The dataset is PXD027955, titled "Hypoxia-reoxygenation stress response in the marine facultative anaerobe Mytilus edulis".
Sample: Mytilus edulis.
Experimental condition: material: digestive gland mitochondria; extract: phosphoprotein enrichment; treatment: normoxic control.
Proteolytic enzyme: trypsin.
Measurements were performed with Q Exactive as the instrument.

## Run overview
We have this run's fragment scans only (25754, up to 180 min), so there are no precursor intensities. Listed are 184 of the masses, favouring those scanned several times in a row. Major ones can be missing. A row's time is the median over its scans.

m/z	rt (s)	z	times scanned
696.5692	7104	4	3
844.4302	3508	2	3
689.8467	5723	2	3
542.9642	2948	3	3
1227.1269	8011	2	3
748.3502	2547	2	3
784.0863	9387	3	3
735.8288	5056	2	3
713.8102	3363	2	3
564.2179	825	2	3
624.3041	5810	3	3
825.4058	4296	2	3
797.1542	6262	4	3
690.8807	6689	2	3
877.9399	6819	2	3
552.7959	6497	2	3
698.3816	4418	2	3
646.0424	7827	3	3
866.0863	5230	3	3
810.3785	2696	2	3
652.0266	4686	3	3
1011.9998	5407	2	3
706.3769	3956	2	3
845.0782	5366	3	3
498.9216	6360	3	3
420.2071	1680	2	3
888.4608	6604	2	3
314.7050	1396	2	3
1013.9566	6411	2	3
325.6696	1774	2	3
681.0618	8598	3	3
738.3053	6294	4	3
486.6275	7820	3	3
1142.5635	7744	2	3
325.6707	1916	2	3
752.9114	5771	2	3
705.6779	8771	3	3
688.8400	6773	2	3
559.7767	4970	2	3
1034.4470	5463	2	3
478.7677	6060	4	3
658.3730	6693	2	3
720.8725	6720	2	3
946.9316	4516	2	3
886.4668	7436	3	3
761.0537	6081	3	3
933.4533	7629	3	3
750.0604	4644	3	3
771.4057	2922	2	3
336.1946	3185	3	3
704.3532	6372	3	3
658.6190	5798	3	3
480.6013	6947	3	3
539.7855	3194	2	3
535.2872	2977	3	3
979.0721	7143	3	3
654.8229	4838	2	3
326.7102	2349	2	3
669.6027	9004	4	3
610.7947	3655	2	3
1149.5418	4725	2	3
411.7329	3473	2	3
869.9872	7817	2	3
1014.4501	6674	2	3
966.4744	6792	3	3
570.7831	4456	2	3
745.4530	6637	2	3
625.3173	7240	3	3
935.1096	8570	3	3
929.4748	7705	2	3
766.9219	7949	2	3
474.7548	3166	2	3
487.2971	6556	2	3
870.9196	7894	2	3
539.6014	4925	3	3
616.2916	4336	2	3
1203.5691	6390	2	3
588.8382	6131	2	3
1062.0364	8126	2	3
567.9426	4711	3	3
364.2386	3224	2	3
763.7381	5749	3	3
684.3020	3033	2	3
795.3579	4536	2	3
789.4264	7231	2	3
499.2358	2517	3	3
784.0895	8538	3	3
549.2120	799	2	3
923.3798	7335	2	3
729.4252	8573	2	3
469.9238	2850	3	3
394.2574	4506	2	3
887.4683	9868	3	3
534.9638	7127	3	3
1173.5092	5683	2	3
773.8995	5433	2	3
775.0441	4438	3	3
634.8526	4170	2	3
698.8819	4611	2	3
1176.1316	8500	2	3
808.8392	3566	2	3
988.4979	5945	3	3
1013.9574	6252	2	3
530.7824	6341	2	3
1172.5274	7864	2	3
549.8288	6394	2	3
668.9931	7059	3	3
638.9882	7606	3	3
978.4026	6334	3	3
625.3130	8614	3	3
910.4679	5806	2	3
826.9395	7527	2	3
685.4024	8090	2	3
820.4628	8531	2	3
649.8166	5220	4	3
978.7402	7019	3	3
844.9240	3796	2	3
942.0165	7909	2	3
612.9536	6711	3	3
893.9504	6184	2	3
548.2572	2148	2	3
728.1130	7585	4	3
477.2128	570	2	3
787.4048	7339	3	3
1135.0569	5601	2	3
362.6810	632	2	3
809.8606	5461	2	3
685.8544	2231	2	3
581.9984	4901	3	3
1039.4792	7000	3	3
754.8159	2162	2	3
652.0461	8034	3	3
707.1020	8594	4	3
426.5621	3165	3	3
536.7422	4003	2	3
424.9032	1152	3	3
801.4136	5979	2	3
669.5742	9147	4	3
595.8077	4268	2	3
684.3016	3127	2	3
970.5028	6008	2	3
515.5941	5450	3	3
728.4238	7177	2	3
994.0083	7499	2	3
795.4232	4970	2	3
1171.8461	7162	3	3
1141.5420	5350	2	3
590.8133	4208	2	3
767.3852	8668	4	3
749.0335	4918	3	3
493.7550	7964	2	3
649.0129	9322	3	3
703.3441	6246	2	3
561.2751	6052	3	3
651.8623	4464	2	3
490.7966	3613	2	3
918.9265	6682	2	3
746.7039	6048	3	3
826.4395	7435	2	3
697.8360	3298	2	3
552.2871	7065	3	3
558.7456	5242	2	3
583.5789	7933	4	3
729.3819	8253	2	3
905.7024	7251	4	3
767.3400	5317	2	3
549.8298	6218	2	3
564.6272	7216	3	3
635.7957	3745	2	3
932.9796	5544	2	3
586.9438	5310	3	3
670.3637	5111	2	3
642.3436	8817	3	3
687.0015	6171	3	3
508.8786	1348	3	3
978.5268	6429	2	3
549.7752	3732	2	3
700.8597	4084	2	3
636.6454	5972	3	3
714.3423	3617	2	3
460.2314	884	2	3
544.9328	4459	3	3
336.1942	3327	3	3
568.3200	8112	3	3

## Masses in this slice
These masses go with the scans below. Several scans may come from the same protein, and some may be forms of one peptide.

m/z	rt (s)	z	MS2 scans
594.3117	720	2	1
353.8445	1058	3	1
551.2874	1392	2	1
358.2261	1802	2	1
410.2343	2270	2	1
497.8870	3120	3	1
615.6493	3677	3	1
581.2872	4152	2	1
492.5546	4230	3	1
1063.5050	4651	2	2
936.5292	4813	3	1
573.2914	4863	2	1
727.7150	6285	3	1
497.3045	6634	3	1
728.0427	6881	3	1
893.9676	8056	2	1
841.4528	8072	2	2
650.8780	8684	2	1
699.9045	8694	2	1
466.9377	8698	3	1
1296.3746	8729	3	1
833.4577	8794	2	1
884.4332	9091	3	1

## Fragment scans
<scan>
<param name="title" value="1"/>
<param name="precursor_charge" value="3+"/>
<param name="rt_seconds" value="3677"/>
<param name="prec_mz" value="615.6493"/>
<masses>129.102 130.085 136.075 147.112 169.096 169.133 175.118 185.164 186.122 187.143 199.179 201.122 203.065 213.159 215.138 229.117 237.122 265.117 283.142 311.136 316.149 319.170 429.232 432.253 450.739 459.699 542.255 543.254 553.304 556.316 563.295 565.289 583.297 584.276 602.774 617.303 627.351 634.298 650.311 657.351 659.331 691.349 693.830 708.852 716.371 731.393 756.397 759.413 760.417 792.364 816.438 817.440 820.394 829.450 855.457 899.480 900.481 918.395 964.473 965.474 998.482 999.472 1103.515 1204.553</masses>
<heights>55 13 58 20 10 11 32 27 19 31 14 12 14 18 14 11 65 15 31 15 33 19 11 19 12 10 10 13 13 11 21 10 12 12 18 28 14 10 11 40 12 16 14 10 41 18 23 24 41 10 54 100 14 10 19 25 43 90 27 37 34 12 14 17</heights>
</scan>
Sequences that fit:
- SDIIVITGKPENC[Carbamidomethyl]EAAK (prob. 0.99)
Ion assignments:
129.10  y1-H2O
130.09  y1-NH3
147.11  y1
201.12  y2-NH3
203.07  b2
316.15  b3
429.23  b4
459.70  y8++
543.25  y10-H2O++
602.77  y11++
650.31  y12-H2O++
659.33  y12++
708.85  y13++
756.40  y14-H2O++
918.40  y8
1103.52  y10
1204.55  y11

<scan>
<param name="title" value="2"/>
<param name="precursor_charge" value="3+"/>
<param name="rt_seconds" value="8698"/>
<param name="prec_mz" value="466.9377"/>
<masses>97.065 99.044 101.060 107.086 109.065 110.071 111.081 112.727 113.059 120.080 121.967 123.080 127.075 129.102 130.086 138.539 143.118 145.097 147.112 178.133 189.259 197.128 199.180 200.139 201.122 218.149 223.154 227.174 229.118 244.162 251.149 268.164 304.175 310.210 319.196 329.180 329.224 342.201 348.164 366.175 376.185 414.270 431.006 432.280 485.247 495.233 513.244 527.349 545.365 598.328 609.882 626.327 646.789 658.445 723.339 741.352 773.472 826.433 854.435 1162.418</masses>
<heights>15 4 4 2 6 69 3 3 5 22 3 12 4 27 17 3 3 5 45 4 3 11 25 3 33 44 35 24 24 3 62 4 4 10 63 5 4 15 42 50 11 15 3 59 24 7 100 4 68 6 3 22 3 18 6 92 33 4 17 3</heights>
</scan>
Sequences that fit:
- HLDFLDILITAK (prob. 0.70)
- HLDFLDILLTAK (prob. 0.25)
Leucine and isoleucine cannot be told apart here.
Ion assignments under the best match:
110.07  imm. H
120.08  imm. F
129.10  y1-H2O
130.09  y1-NH3
147.11  y1
199.18  int(IL-CO)
200.14  y2-H2O
201.12  y2-NH3
218.15  y2
223.15  a2
227.17  int(IL)
229.12  int(LD)
251.15  b2
319.20  y3
342.20  int(LDI)
348.16  b3-H2O
366.18  b3
376.19  int(LDF)
414.27  y4-H2O
432.28  y4
485.25  a4
495.23  b4-H2O
513.24  b4
527.35  y5-H2O
545.37  y5
598.33  a5
626.33  b5
658.45  y6
723.34  b6-H2O
741.35  b6
773.47  y7
854.44  b7

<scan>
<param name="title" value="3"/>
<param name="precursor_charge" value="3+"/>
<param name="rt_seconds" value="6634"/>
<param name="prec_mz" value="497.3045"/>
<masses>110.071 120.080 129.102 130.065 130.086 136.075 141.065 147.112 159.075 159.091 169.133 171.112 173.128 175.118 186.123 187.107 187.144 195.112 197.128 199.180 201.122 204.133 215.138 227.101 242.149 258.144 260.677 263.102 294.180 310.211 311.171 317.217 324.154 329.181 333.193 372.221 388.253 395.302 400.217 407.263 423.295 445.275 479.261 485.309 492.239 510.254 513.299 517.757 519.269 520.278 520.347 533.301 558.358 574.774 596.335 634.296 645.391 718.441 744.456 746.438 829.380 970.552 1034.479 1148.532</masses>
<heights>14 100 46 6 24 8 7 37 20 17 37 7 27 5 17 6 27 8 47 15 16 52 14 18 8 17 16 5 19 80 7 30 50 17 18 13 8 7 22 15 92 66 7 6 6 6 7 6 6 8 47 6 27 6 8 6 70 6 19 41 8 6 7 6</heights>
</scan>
Sequences that fit:
- PVILPPEVSIGALGK (prob. 0.99)
Ion assignments:
129.10  y1-H2O
130.09  y1-NH3
147.11  y1
169.13  a2
171.11  int(IG)
173.13  int(SI-CO)
186.12  y2-H2O
187.11  y2-NH3
195.11  int(PP)
197.13  b2
201.12  int(SI)
204.13  y2
227.10  int(PE)
242.15  int(IGA)
258.14  int(SIG)
310.21  b3
317.22  y3
324.15  int(PPE)
329.18  int(SIGA)
388.25  y4
395.30  a4
423.30  b4
445.28  y5
510.25  int(PPEVS)
520.35  b5
558.36  y6
645.39  y7
744.46  y8
746.44  b7
970.55  y10

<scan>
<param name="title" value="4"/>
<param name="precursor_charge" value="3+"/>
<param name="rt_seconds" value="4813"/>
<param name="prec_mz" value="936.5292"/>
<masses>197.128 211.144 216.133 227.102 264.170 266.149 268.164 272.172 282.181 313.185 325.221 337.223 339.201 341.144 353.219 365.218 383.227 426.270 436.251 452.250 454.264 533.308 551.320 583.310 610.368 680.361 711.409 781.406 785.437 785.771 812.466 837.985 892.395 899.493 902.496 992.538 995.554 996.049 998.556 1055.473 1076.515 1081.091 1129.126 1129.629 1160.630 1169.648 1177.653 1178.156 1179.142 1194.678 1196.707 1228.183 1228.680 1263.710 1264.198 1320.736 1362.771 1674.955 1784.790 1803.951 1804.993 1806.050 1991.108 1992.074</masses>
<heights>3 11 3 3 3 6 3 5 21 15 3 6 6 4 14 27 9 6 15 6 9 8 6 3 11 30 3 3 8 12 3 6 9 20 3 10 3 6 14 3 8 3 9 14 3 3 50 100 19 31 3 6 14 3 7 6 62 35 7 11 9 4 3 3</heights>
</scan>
Sequences that fit:
- APLATPPAVSVEPSKPAPVVSTTPIQPR (prob. 0.99)
Ion assignments:
197.13  int(PV)
211.14  int(PL)
216.13  int(SK)
227.10  int(EP)
264.17  b3-H2O
266.15  int(PPA)
268.16  int(PAV)
272.17  y2
282.18  b3
313.19  int(PSK)
325.22  a4
339.20  int(PIQ)
353.22  b4
365.22  int(PPAV)
383.23  int(PLAT)
426.27  a5
436.25  b5-H2O
452.25  int(PPAVS)
454.26  b5
533.31  b6-H2O
551.32  b6
583.31  int(PAVSVE)
610.37  y5
711.41  y6
812.47  y7
837.99  y16++
899.49  y8
902.50  y17++
995.55  y19++
996.05  y19++ isotope
998.56  y9
1129.13  y22++
1129.63  y22++ isotope
1177.65  y23++
1178.16  y23++ isotope
1194.68  y11
1228.18  y24++
1228.68  y24++ isotope
1263.71  y25++
1362.77  y13
1674.96  y16

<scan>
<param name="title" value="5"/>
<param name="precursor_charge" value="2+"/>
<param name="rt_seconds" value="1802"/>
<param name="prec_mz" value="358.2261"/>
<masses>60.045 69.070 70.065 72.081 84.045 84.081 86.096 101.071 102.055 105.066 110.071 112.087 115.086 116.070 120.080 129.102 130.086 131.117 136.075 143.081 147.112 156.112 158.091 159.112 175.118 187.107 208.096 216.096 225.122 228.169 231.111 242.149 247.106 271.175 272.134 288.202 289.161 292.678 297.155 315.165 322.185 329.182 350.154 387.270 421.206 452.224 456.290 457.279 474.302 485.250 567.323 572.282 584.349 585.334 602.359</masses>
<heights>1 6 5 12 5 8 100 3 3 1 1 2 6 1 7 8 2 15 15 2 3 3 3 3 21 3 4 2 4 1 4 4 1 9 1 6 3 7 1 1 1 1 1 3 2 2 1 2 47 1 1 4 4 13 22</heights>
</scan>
Sequences that fit:
- AGISVIR (prob. 0.80)
Ion assignments:
60.05  imm. S
72.08  imm. V
86.10  imm. L/I
101.07  a2
112.09  imm. R-NH3
158.09  y1-NH3
159.11  int(SV-CO)
175.12  y1
187.11  int(SV)
242.15  b3
271.18  y2-NH3
288.20  y2
329.18  b4
387.27  y3
456.29  y4-H2O
457.28  y4-NH3
474.30  y4

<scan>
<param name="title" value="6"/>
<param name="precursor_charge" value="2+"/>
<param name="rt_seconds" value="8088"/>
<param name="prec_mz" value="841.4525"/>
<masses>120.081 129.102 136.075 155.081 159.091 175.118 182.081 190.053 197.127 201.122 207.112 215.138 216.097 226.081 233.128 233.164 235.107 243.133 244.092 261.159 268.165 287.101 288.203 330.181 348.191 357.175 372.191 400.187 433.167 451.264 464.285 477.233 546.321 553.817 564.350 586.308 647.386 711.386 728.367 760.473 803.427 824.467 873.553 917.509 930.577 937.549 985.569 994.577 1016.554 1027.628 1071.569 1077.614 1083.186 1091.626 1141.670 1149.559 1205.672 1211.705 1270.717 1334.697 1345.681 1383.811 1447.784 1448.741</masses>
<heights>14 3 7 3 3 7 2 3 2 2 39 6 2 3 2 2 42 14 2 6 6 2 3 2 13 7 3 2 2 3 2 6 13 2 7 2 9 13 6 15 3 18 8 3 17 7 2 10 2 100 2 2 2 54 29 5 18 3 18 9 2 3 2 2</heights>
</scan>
Sequences that fit:
- SFLENPGLIM[Oxidation]LYLR (prob. 0.99)
Ion assignments:
120.08  imm. F
136.08  imm. Y
155.08  int(PG)
175.12  y1
207.11  a2
215.14  int(LE-CO)
216.10  int(EN-CO)
226.08  int(EN-H2O)
233.16  int(FL-CO)
235.11  b2
243.13  int(LE)
244.09  int(EN)
261.16  int(FL)
268.17  int(PGL)
288.20  y2
330.18  b3-H2O
348.19  b3
357.18  int(LEN)
451.26  y3
477.23  b4
546.32  y9++
564.35  y4
647.39  y5-CH4SO
711.39  y5
760.47  y6-CH4SO
824.47  y6
873.55  y7-CH4SO
930.58  y8-CH4SO
937.55  y7
994.58  y8
1027.63  y9-CH4SO
1091.63  y9
1141.67  y10-CH4SO
1205.67  y10
1270.72  y11-CH4SO
1334.70  y11
1447.78  y12

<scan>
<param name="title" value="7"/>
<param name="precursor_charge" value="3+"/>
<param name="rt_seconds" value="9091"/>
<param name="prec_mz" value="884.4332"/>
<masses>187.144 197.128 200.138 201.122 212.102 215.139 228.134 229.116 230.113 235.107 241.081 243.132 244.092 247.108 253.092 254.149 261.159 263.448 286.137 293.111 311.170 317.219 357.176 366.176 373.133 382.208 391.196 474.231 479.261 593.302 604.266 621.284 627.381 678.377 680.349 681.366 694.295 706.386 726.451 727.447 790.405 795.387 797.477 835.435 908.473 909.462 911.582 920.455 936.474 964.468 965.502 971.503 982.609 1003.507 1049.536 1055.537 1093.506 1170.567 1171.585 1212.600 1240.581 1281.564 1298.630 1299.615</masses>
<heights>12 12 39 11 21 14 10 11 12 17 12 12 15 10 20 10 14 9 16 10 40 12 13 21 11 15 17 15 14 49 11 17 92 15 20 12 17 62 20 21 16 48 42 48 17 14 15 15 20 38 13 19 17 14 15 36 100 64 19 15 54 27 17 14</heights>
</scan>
Sequences that fit:
- DHLLNIEEEFLQDFIDQEYLK (prob. 0.99)
Ion assignments:
200.14  int(LN-CO)
201.12  int(ID-CO)
215.14  int(IE-CO)
228.13  int(LN)
229.12  int(ID)
243.13  int(IE)
244.09  int(QD)
253.09  b2
261.16  int(FL)
293.11  int(EY)
357.18  int(NIE)
366.18  b3
373.13  int(DQE)
474.23  b8-NH3++
479.26  b4
593.30  b5
680.35  y5
706.39  b6
795.39  y6
835.44  b7
908.47  y7
936.47  a8
964.47  b8
1055.54  y8
1093.51  b9
1170.57  y9
1240.58  b10
1298.63  y10

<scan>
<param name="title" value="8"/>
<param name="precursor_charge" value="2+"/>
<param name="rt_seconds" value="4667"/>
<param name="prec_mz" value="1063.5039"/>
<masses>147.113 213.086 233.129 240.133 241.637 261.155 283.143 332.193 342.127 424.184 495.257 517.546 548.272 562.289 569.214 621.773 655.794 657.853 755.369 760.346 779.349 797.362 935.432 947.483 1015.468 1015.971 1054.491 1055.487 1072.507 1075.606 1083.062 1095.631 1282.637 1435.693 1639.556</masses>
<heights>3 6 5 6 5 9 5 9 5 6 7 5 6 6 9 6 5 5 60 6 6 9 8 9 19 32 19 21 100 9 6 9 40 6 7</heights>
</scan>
Sequences that fit:
- EKPDEGTSPIPGYPYYANK (prob. 0.90)
Ion assignments:
147.11  y1
213.09  int(PD)
240.13  b2-H2O
261.16  y2
332.19  y3
342.13  int(PDE)
424.18  int(YPY)
495.26  y4
755.37  y6
1054.49  b10
1055.49  y9-NH3
1072.51  y9
1282.64  y11

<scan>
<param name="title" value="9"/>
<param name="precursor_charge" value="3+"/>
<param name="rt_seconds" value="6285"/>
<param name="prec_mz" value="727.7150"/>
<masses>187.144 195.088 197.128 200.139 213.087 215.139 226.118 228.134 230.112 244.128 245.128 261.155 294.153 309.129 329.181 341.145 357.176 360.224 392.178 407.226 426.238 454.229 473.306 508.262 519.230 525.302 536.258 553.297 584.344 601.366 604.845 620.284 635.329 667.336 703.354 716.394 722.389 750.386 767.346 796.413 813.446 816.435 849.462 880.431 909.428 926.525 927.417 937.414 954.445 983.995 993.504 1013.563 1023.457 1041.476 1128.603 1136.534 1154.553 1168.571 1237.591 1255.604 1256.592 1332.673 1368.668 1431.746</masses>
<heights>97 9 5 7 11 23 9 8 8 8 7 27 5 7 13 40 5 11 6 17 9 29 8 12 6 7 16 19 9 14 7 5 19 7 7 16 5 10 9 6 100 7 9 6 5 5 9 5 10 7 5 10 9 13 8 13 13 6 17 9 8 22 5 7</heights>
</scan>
Sequences that fit:
- TLNLNGHVGFDSLPDQLVNK (prob. 0.99)
Ion assignments:
187.14  a2
195.09  int(GH)
197.13  b2-H2O
200.14  int(LN-CO)
213.09  int(PD)
215.14  b2
228.13  int(LN)
244.13  y2-NH3
261.16  y2
294.15  int(GHV)
309.13  int(NGH)
329.18  b3
341.15  int(PDQ)
357.18  int(DQL)
360.22  y3
407.23  y7++
454.23  int(LPDQ)
473.31  y4
553.30  int(PDQLV)
584.34  y5-NH3
601.37  y5
667.34  int(PDQLVN)
716.39  y6
722.39  a7
750.39  b7
796.41  y7-NH3
813.45  y7
849.46  b8
926.53  y8
984.00  y18++
1013.56  y9
1168.57  b11
1237.59  b12-H2O
1255.60  b12
1332.67  y12
1431.75  y13

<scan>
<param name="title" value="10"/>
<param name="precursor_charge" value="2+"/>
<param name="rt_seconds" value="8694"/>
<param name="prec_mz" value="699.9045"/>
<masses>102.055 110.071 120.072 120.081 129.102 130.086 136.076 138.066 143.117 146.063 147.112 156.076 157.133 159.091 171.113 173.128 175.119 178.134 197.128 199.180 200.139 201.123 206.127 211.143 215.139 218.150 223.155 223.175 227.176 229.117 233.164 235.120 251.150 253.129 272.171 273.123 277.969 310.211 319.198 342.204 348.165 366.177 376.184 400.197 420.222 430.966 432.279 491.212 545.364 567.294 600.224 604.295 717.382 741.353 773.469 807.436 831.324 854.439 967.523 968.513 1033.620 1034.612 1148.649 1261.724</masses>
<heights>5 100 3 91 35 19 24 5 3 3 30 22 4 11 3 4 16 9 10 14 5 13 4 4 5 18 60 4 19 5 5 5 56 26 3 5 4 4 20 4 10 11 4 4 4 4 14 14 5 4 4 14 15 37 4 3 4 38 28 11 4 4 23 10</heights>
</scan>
Sequences that fit:
- HLDFLDILITAK (prob. 0.70)
- HLDFLDILLTAK (prob. 0.25)
Leucine and isoleucine cannot be told apart here.
Ion assignments under the best match:
110.07  imm. H
120.08  imm. F
129.10  y1-H2O
130.09  y1-NH3
147.11  y1
197.13  int(IT-H2O)
199.18  int(IL-CO)
200.14  y2-H2O
201.12  y2-NH3
215.14  int(IT)
218.15  y2
223.16  a2
227.18  int(IL)
229.12  int(LD)
251.15  b2
319.20  y3
342.20  int(LDI)
348.17  b3-H2O
366.18  b3
376.18  int(LDF)
432.28  y4
491.21  int(DFLD)
545.36  y5
741.35  b6
773.47  y7
854.44  b7
967.52  b8
1033.62  y9
1148.65  y10
1261.72  y11

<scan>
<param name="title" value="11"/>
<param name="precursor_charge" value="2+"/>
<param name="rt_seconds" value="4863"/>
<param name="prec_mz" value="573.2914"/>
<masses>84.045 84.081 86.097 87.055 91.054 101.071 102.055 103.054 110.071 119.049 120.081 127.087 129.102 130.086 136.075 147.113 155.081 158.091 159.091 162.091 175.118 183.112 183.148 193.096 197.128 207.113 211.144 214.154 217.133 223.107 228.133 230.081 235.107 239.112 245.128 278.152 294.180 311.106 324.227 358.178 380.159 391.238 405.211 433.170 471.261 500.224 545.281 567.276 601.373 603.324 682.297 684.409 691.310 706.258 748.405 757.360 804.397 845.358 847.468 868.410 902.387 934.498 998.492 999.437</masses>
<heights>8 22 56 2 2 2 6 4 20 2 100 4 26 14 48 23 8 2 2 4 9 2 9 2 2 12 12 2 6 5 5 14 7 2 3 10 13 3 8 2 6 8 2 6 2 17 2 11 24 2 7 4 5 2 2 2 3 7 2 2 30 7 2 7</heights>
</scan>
Sequences that fit:
- FSYM[Oxidation]PIIMK (prob. 0.99)
Ion assignments:
84.08  imm. K-NH3
86.10  imm. L/I
120.08  imm. F
129.10  y1-H2O
130.09  y1-NH3
136.08  imm. Y
147.11  y1
183.15  int(PI-CO)
207.11  a2
211.14  int(PI)
235.11  b2
278.15  y2
311.11  int(YM[Oxidation])
324.23  int(PII)
358.18  int(M[Oxidation]PI)
380.16  b3-H2O
391.24  y3
471.26  int(M[Oxidation]PII)
601.37  y5
684.41  y6-CH4SO
748.41  y6
847.47  y7-CH4SO
934.50  y8-CH4SO
998.49  y8
Probable second peptide in the scan: FPGYDGSEFK/2 at m/z 573.76, with b2 245.13, y2 294.18, y5 567.28, y6 682.30, y7 845.36, y8 902.39, y9 999.44

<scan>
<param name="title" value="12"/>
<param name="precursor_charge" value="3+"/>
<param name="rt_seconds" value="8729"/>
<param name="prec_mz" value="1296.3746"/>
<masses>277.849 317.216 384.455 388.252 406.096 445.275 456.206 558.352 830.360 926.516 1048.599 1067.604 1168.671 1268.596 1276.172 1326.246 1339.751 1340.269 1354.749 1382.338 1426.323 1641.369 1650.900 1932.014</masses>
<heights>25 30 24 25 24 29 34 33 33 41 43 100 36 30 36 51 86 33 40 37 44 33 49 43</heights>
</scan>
Sequences that fit:
- LGTSDLSGGTFSLSN[Deamidated]IGAIGGTYARPVILPPEVSIGALGK (prob. 0.35)
Ion assignments:
317.22  y3
388.25  y4
445.28  y5
456.21  b5-H2O
558.35  y6
1067.60  y11
1168.67  y24++
1326.25  y27++
1426.32  y29++
1650.90  y34++

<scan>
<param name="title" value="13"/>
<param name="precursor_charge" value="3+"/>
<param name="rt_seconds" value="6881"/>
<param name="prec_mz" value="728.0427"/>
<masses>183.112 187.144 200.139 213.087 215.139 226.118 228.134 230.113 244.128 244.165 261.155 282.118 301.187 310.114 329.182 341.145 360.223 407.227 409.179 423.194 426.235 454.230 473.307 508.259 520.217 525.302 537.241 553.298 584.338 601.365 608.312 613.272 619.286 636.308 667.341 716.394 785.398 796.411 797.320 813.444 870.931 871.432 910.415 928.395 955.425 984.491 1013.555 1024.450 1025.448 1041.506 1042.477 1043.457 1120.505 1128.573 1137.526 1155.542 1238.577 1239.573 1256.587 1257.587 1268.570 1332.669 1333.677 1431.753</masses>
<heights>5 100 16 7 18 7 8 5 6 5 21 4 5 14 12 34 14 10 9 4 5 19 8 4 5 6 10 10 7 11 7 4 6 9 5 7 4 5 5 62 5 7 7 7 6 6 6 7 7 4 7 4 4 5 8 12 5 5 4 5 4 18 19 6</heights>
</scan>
Relative to scan 9, this peptide measures about 0.98 Da heavier. Shared peaks include that scan's y4, y5, y6, y7, y7++, y9, y12 and y13. Moved by the same mass, divided by the ion's charge: that scan's b12 to 1256.59, y18++ to 984.49.
Sequences that fit:
- TLNLN[Deamidated]GHVGFDSLPDQLVNK (prob. 0.80)
Ion assignments:
187.14  a2
200.14  int(LN-CO)
213.09  int(PD)
215.14  b2
228.13  int(LN)
244.13  y2-NH3
261.16  y2
301.19  y5++
310.11  int(N[Deamidated]GH)
329.18  b3
341.15  int(PDQ)
360.22  y3
407.23  y7++
409.18  int(N[Deamidated]GHV)
423.19  int(LN[Deamidated]GH)
454.23  b9++
473.31  y4
553.30  int(PDQLV)
584.34  y5-NH3
601.37  y5
667.34  int(PDQLVN)
716.39  y6
796.41  y7-NH3
813.44  y7
870.93  y16++
871.43  y16++ isotope
984.49  y18++
1013.56  y9
1128.57  y10
1238.58  b12-H2O
1239.57  b12-NH3
1256.59  b12
1257.59  b12 isotope
1332.67  y12
1333.68  y12 isotope
1431.75  y13

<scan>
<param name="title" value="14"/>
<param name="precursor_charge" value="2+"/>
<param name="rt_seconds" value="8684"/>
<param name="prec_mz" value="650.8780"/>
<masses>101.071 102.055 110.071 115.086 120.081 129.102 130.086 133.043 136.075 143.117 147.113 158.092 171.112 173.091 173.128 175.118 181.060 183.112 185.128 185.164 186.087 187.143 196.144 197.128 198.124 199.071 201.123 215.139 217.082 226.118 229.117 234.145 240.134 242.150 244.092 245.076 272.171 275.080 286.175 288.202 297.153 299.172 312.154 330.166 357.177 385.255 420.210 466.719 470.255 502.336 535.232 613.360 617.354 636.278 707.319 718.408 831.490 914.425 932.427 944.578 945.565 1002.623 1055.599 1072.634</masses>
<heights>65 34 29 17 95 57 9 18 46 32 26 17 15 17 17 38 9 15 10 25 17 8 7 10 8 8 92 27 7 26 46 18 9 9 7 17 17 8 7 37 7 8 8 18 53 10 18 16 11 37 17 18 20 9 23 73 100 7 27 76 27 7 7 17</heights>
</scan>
Sequences that fit:
- DLQLLTDIITR (prob. 0.99)
Ion assignments:
101.07  imm. Q
158.09  y1-NH3
175.12  y1
201.12  a2
229.12  b2
312.15  int(LTD-H2O)
330.17  int(LTD)
357.18  b3
470.26  b4
502.34  y4
617.35  y5
718.41  y6
831.49  y7
944.58  y8
1055.60  y9-NH3
1072.63  y9

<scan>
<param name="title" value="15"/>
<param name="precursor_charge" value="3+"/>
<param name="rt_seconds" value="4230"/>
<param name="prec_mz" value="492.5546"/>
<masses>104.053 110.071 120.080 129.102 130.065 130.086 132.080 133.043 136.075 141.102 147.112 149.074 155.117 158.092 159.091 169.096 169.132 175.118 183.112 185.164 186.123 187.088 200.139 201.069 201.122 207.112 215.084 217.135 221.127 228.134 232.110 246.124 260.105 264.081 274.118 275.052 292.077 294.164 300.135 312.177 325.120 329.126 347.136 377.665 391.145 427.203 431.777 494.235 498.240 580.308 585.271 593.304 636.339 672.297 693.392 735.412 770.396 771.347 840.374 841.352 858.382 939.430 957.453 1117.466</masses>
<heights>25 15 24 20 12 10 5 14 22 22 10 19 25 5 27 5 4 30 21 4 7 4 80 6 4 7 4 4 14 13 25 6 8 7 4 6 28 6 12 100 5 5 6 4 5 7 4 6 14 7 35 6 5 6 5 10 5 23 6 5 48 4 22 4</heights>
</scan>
Sequences that fit:
- NIMC[Carbamidomethyl]VSWSADHR (prob. 0.99)
Ion assignments:
104.05  imm. M
110.07  imm. H
133.04  imm. C(cam)
158.09  y1-NH3
159.09  imm. W
175.12  y1
200.14  a2
228.13  b2
232.11  int(C[Carbamidomethyl]V-CO)
246.12  int(SW-CO)
260.11  int(C[Carbamidomethyl]V)
264.08  int(MC[Carbamidomethyl]-CO)
274.12  int(SW)
292.08  int(MC[Carbamidomethyl])
294.16  y2-H2O
312.18  y2
329.13  int(C[Carbamidomethyl]VS-H2O)
347.14  int(C[Carbamidomethyl]VS)
377.67  y6-NH3++
391.15  int(MC[Carbamidomethyl]V)
427.20  y3
498.24  y4
585.27  y5
672.30  y11-H2O++
771.35  y6
840.37  y7-H2O
841.35  y7-NH3
858.38  y7
957.45  y8

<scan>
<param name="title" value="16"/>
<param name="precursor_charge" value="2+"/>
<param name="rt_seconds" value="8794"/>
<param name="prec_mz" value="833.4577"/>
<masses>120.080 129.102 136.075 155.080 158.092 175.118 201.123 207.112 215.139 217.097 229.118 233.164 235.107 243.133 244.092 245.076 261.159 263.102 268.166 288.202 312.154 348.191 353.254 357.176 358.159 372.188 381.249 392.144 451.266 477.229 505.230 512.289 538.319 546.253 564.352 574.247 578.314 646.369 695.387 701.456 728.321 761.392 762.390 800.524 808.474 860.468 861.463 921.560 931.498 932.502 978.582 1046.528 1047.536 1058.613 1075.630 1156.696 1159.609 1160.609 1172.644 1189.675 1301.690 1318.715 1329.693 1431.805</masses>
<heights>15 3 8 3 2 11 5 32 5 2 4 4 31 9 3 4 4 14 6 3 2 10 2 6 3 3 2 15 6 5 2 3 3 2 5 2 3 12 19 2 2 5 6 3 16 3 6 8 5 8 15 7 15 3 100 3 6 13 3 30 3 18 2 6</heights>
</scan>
Against scan 6, this peptide measures about 15.99 Da lighter. Recurring here: scan 6's b2, b3, b4, y1, y2, y3 and y4. Shifted by that mass: scan 6's y5 to 695.39, y6 to 808.47, y7 to 921.56, y8 to 978.58, y9 to 1075.63.
Sequences that fit:
- SFLENPGLIMLYLR (prob. 0.99)
Ion assignments:
120.08  imm. F
136.08  imm. Y
155.08  int(PG)
158.09  y1-NH3
175.12  y1
207.11  a2
215.14  int(LE-CO)
217.10  b2-H2O
233.16  int(FL-CO)
235.11  b2
243.13  int(LE)
244.09  int(EN)
261.16  int(FL)
268.17  int(PGL)
288.20  y2
348.19  b3
357.18  int(LEN)
381.25  int(PGLI)
451.27  y3
477.23  b4
512.29  int(PGLIM)
538.32  y9++
564.35  y4
574.25  b5-NH3
695.39  y5
728.32  b7-NH3
808.47  y6
921.56  y7
978.58  y8
1058.61  y9-NH3
1075.63  y9
1172.64  y10-NH3
1189.68  y10
1301.69  y11-NH3
1318.72  y11
1431.81  y12

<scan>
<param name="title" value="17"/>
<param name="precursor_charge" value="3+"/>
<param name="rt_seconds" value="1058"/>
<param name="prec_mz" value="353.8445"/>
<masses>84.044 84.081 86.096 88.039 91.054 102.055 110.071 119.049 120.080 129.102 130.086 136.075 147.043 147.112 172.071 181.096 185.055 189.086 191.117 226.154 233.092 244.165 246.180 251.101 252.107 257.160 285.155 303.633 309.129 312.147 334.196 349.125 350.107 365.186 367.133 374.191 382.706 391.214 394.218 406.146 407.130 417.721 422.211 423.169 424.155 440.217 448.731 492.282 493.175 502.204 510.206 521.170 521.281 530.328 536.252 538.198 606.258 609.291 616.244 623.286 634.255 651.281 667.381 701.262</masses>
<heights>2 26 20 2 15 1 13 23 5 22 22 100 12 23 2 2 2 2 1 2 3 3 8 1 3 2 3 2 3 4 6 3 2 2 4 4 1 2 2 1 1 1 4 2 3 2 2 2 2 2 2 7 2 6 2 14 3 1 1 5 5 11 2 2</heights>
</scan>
Sequences that fit:
- YDNHGNIVK (prob. 0.99)
Ion assignments:
84.08  imm. K-NH3
86.10  imm. L/I
88.04  imm. D
110.07  imm. H
129.10  y1-H2O
130.09  y1-NH3
136.08  imm. Y
147.11  y1
172.07  int(GN)
246.18  y2
251.10  a2
252.11  int(NH)
285.16  int(GNI)
309.13  int(NHG)
334.20  y6++
367.13  int(DNH)
382.71  y7-NH3++
391.21  y7++
422.21  int(HGNI)
423.17  int(NHGN)
424.16  int(DNHG)
440.22  y8-NH3++
448.73  y8++
530.33  y5
667.38  y6
701.26  b6

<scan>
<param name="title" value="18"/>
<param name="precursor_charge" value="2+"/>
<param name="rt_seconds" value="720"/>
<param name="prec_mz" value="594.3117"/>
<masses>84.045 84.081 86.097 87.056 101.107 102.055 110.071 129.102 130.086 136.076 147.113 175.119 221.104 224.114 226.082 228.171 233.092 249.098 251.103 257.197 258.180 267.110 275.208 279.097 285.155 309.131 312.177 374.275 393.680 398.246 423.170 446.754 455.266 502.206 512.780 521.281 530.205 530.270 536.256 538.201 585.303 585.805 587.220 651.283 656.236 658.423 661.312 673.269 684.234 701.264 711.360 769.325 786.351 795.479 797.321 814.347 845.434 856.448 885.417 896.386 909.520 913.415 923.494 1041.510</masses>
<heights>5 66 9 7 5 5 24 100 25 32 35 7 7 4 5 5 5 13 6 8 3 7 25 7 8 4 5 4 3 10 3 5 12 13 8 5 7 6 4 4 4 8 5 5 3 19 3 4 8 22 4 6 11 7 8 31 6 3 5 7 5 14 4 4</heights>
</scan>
Relative to scan 17, the neutral mass is about 128.10 Da heavier. Shared peaks include scan 17's b6 and y1. Moved by the same mass, divided by the ion's charge: scan 17's y2 to 374.28 (y3 here), y5 to 658.42 (y6 here), y6 to 795.48 (y7 here), y6++ to 398.25 (y7++ here), y7++ to 455.27 (y8++ here).
Sequences that fit:
- YDNHGNIVKK (prob. 0.99)
Ion assignments:
84.08  imm. K-NH3
86.10  imm. L/I
87.06  imm. N
101.11  imm. K
110.07  imm. H
129.10  y1-H2O
130.09  y1-NH3
136.08  imm. Y
147.11  y1
228.17  int(VK)
251.10  a2
257.20  y2-H2O
258.18  y2-NH3
275.21  y2
279.10  b2
285.16  int(GNI)
309.13  int(NHG)
374.28  y3
398.25  y7++
423.17  int(NHGN)
446.75  y8-NH3++
455.27  y8++
512.78  y9++
585.30  precursor-H2O++
587.22  b5
658.42  y6
673.27  a6
684.23  b6-NH3
701.26  b6
786.35  a7
795.48  y7
797.32  b7-NH3
814.35  b7
885.42  a8
896.39  b8-NH3
909.52  y8
913.42  b8
1041.51  b9

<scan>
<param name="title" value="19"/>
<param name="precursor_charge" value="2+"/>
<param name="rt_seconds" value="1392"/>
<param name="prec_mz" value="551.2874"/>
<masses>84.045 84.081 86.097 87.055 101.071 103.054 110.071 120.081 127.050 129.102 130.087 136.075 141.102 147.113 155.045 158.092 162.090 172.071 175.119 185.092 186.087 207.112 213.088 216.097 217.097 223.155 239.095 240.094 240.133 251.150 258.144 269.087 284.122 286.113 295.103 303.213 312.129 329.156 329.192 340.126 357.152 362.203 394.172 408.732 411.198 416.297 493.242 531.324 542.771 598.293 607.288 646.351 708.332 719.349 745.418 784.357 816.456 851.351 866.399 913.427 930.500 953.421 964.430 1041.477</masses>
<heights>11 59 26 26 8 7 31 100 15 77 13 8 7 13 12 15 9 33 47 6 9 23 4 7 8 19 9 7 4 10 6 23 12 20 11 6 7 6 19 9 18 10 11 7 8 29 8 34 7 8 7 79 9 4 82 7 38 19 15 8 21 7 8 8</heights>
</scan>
Sequences that fit:
- GNNAVDDIKR (prob. 0.99)
Ion assignments:
84.08  imm. K-NH3
86.10  imm. L/I
87.06  imm. N
155.05  b2-NH3
158.09  y1-NH3
172.07  b2
175.12  y1
186.09  int(NA)
269.09  b3-NH3
286.11  b3
303.21  y2
329.16  a4
340.13  b4-NH3
357.15  b4
408.73  y7++
416.30  y3
531.32  y4
542.77  precursor-NH3++
646.35  y5
745.42  y6
816.46  y7
930.50  y8
Probable second peptide in the scan: FSSATNMSQK/2 at m/z 550.76, with y1 147.11, y3 362.20, y4 493.24, y5 607.29, y6 708.33, y8 866.40

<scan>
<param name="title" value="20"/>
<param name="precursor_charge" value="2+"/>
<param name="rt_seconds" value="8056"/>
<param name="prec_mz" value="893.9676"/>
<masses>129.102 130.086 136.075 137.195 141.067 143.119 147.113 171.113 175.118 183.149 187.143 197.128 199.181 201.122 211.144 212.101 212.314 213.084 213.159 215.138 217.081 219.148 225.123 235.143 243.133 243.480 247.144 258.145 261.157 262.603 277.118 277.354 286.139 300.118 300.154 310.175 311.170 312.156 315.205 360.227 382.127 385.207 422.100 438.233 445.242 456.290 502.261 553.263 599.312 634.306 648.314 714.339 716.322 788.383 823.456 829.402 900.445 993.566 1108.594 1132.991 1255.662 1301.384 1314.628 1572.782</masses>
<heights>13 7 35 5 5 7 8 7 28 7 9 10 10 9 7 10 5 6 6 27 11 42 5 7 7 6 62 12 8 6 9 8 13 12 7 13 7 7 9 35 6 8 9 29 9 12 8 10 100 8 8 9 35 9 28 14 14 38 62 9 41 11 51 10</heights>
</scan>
Sequences that fit:
- VFLLGEEVALYDGAYK (prob. 0.99)
Ion assignments:
129.10  y1-H2O
130.09  y1-NH3
136.08  imm. Y
147.11  y1
219.15  a2
247.14  b2
300.15  int(LGE)
310.18  y2
360.23  b3
438.23  y4
553.26  y5
716.32  y6
829.40  y7
900.45  y8
1314.63  y12

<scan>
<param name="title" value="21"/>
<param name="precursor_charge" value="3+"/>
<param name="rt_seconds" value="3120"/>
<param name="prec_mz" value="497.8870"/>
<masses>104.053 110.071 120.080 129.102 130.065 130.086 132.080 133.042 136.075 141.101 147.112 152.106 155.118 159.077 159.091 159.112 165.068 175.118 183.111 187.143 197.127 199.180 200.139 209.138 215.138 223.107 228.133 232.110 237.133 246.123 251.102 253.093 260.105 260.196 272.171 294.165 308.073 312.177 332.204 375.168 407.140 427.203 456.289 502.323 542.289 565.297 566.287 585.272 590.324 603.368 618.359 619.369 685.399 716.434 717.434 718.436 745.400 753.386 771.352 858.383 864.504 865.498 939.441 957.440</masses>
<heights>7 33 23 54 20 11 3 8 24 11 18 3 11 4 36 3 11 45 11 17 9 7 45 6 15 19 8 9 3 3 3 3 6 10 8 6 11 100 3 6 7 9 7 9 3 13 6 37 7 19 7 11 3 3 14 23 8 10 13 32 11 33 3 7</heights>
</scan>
Compared with scan 15, this peptide measures about 16.00 Da heavier. Shared peaks include that scan's b2, y1, y2, y3, y5, y6 and y7.
Sequences that fit:
- NIM[Oxidation]C[Carbamidomethyl]VSWSADHR (prob. 0.99)
Ion assignments:
104.05  imm. M
110.07  imm. H
133.04  imm. C(cam)
159.08  int(SA)
159.09  imm. W
175.12  y1
200.14  a2
228.13  b2
232.11  int(C[Carbamidomethyl]V-CO)
253.09  int(DH)
260.11  int(C[Carbamidomethyl]V)
294.17  y2-H2O
308.07  int(M[Oxidation]C[Carbamidomethyl])
312.18  y2
375.17  b3
407.14  int(M[Oxidation]C[Carbamidomethyl]V)
427.20  y3
585.27  y5
771.35  y6
858.38  y7
939.44  y8-H2O

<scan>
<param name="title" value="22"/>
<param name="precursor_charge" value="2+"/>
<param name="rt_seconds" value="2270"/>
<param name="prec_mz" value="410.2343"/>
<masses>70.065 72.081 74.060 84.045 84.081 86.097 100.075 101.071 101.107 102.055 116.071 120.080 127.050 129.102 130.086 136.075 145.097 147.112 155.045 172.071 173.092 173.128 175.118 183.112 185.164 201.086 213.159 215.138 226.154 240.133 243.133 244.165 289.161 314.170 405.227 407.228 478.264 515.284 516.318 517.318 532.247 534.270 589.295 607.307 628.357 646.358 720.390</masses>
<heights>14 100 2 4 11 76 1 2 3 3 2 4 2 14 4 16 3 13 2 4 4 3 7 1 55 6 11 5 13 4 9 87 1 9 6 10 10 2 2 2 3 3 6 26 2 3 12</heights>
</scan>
Sequences that fit:
- VLEAYPK (prob. 0.99)
Ion assignments:
70.07  imm. P
72.08  imm. V
84.05  imm. E-H2O
84.08  imm. K-NH3
86.10  imm. L/I
101.11  imm. K
102.06  imm. E
129.10  y1-H2O
130.09  y1-NH3
136.08  imm. Y
147.11  y1
173.09  int(EA-CO)
185.16  a2
201.09  int(EA)
213.16  b2
215.14  int(LE-CO)
226.15  y2-H2O
243.13  int(LE)
244.17  y2
314.17  int(LEA)
407.23  y3
478.26  y4
589.30  y5-H2O
607.31  y5
720.39  y6

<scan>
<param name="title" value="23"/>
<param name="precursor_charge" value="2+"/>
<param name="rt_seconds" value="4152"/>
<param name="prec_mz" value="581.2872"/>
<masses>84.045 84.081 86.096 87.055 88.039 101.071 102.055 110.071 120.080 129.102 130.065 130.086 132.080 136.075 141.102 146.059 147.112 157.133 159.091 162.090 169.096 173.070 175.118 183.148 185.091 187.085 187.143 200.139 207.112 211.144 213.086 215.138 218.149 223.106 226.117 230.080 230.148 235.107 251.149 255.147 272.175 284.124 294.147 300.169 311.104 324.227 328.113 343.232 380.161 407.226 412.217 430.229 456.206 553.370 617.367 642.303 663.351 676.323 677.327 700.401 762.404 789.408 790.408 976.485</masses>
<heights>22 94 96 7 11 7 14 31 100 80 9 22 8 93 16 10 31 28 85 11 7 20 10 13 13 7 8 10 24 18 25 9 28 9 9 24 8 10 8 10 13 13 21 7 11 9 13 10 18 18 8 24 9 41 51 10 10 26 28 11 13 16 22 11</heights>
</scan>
Compared with scan 11, this peptide measures about 15.99 Da heavier. The peaks in common include that scan's b2 and y1. Shifted by that mass: scan 11's y2 to 294.15, y3 to 407.23, y5 to 617.37.
Sequences that fit:
- FSYM[Oxidation]PIIM[Oxidation]K (prob. 0.99)
Ion assignments:
84.08  imm. K-NH3
86.10  imm. L/I
120.08  imm. F
129.10  y1-H2O
130.09  y1-NH3
136.08  imm. Y
147.11  y1
207.11  a2
230.15  y2-CH4SO
235.11  b2
294.15  y2
324.23  int(PII)
343.23  y3-CH4SO
380.16  b3-H2O
407.23  y3
553.37  y5-CH4SO
617.37  y5
700.40  y6-CH4SO

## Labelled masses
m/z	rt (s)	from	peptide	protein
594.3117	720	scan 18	YDNHGNIVKK	Dihydrolipoamide acetyltransferase component of pyruvate dehydrogenase complex (A0A8S3TA35)
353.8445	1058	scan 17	YDNHGNIVK	Dihydrolipoamide acetyltransferase component of pyruvate dehydrogenase complex (A0A8S3TA35)
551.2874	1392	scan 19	GNNAVDDIKR	RDH12 (A0A8S3RUL3)
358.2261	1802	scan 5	AGISVIR (uncertain)	T-complex protein 1 subunit gamma (A0A8S3USK8), if the peptide is right
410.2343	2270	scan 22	VLEAYPK	TRIB1_2 (A0A8S3SZ87)
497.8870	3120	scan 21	NIM[Oxidation]C[Carbamidomethyl]VSWSADHR	Dihydrolipoamide acetyltransferase component of pyruvate dehydrogenase complex (A0A8S3TA35)
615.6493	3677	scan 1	SDIIVITGKPENC[Carbamidomethyl]EAAK	Vigilin (A0A8S3T7P4)
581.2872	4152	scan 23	FSYM[Oxidation]PIIM[Oxidation]K	Dihydrolipoamide acetyltransferase component of pyruvate dehydrogenase complex (A0A8S3TA35)
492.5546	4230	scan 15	NIMC[Carbamidomethyl]VSWSADHR	Dihydrolipoamide acetyltransferase component of pyruvate dehydrogenase complex (A0A8S3TA35)
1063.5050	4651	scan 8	EKPDEGTSPIPGYPYYANK	TRIB1_2 (A0A8S3SZ87)
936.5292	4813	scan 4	APLATPPAVSVEPSKPAPVVSTTPIQPR	Dihydrolipoamide acetyltransferase component of pyruvate dehydrogenase complex (A0A8S3TA35)
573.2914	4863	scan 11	FSYM[Oxidation]PIIMK	Dihydrolipoamide acetyltransferase component of pyruvate dehydrogenase complex (A0A8S3TA35)
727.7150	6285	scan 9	TLNLNGHVGFDSLPDQLVNK	Septin (A0A8S3RF37)
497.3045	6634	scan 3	PVILPPEVSIGALGK	Dihydrolipoamide acetyltransferase component of pyruvate dehydrogenase complex (A0A8S3TA35)
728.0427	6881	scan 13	TLNLN[Deamidated]GHVGFDSLPDQLVNK (uncertain)	Septin (A0A8S3RF37), if the peptide is right
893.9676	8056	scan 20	VFLLGEEVALYDGAYK	Pyruvate dehydrogenase E1 component subunit beta (A0A8S3T3Y9)
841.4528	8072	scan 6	SFLENPGLIM[Oxidation]LYLR	Dihydrolipoamide acetyltransferase component of pyruvate dehydrogenase complex (A0A8S3TA35)
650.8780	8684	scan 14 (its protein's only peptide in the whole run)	DLQLLTDIITR	RNA helicase (A0A8S3TFI1) (rests on one peptide)
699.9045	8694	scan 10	HLDFLDILITAK (I or L uncertain)	CYP4B1 (A0A8S3PP86)
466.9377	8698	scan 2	HLDFLDILITAK (I or L uncertain)	CYP4B1 (A0A8S3PP86)
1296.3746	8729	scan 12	LGTSDLSGGTFSLSN[Deamidated]IGAIGGTYARPVILPPEVSIGALGK (only a guess)	Dihydrolipoamide acetyltransferase component of pyruvate dehydrogenase complex (A0A8S3TA35), if the peptide is right
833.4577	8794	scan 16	SFLENPGLIMLYLR	Dihydrolipoamide acetyltransferase component of pyruvate dehydrogenase complex (A0A8S3TA35)
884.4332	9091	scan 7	DHLLNIEEEFLQDFIDQEYLK	Vigilin (A0A8S3T7P4)

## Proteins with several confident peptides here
- Scans 1 and 7: 2 peptides of Vigilin (MEDL_42451, A0A8S3T7P4). These scans cover residues 834-850 and 1072-1092 of its 1156 residues.
- Scans 3, 4, 6, 11, 15, 16, 17, 18, 21 and 23: 7 peptides of Dihydrolipoamide acetyltransferase component of pyruvate dehydrogenase complex (MEDL_43426, A0A8S3TA35). These scans cover residues 227-254, 316-324, 422-436, 443-464 and 480-493 of its 493 residues. Scan 12 may belong here too.
- Scans 8 and 22: 2 peptides of TRIB1_2 (MEDL_35368, A0A8S3SZ87). These scans cover residues 551-557 and 602-620 of its 645 residues.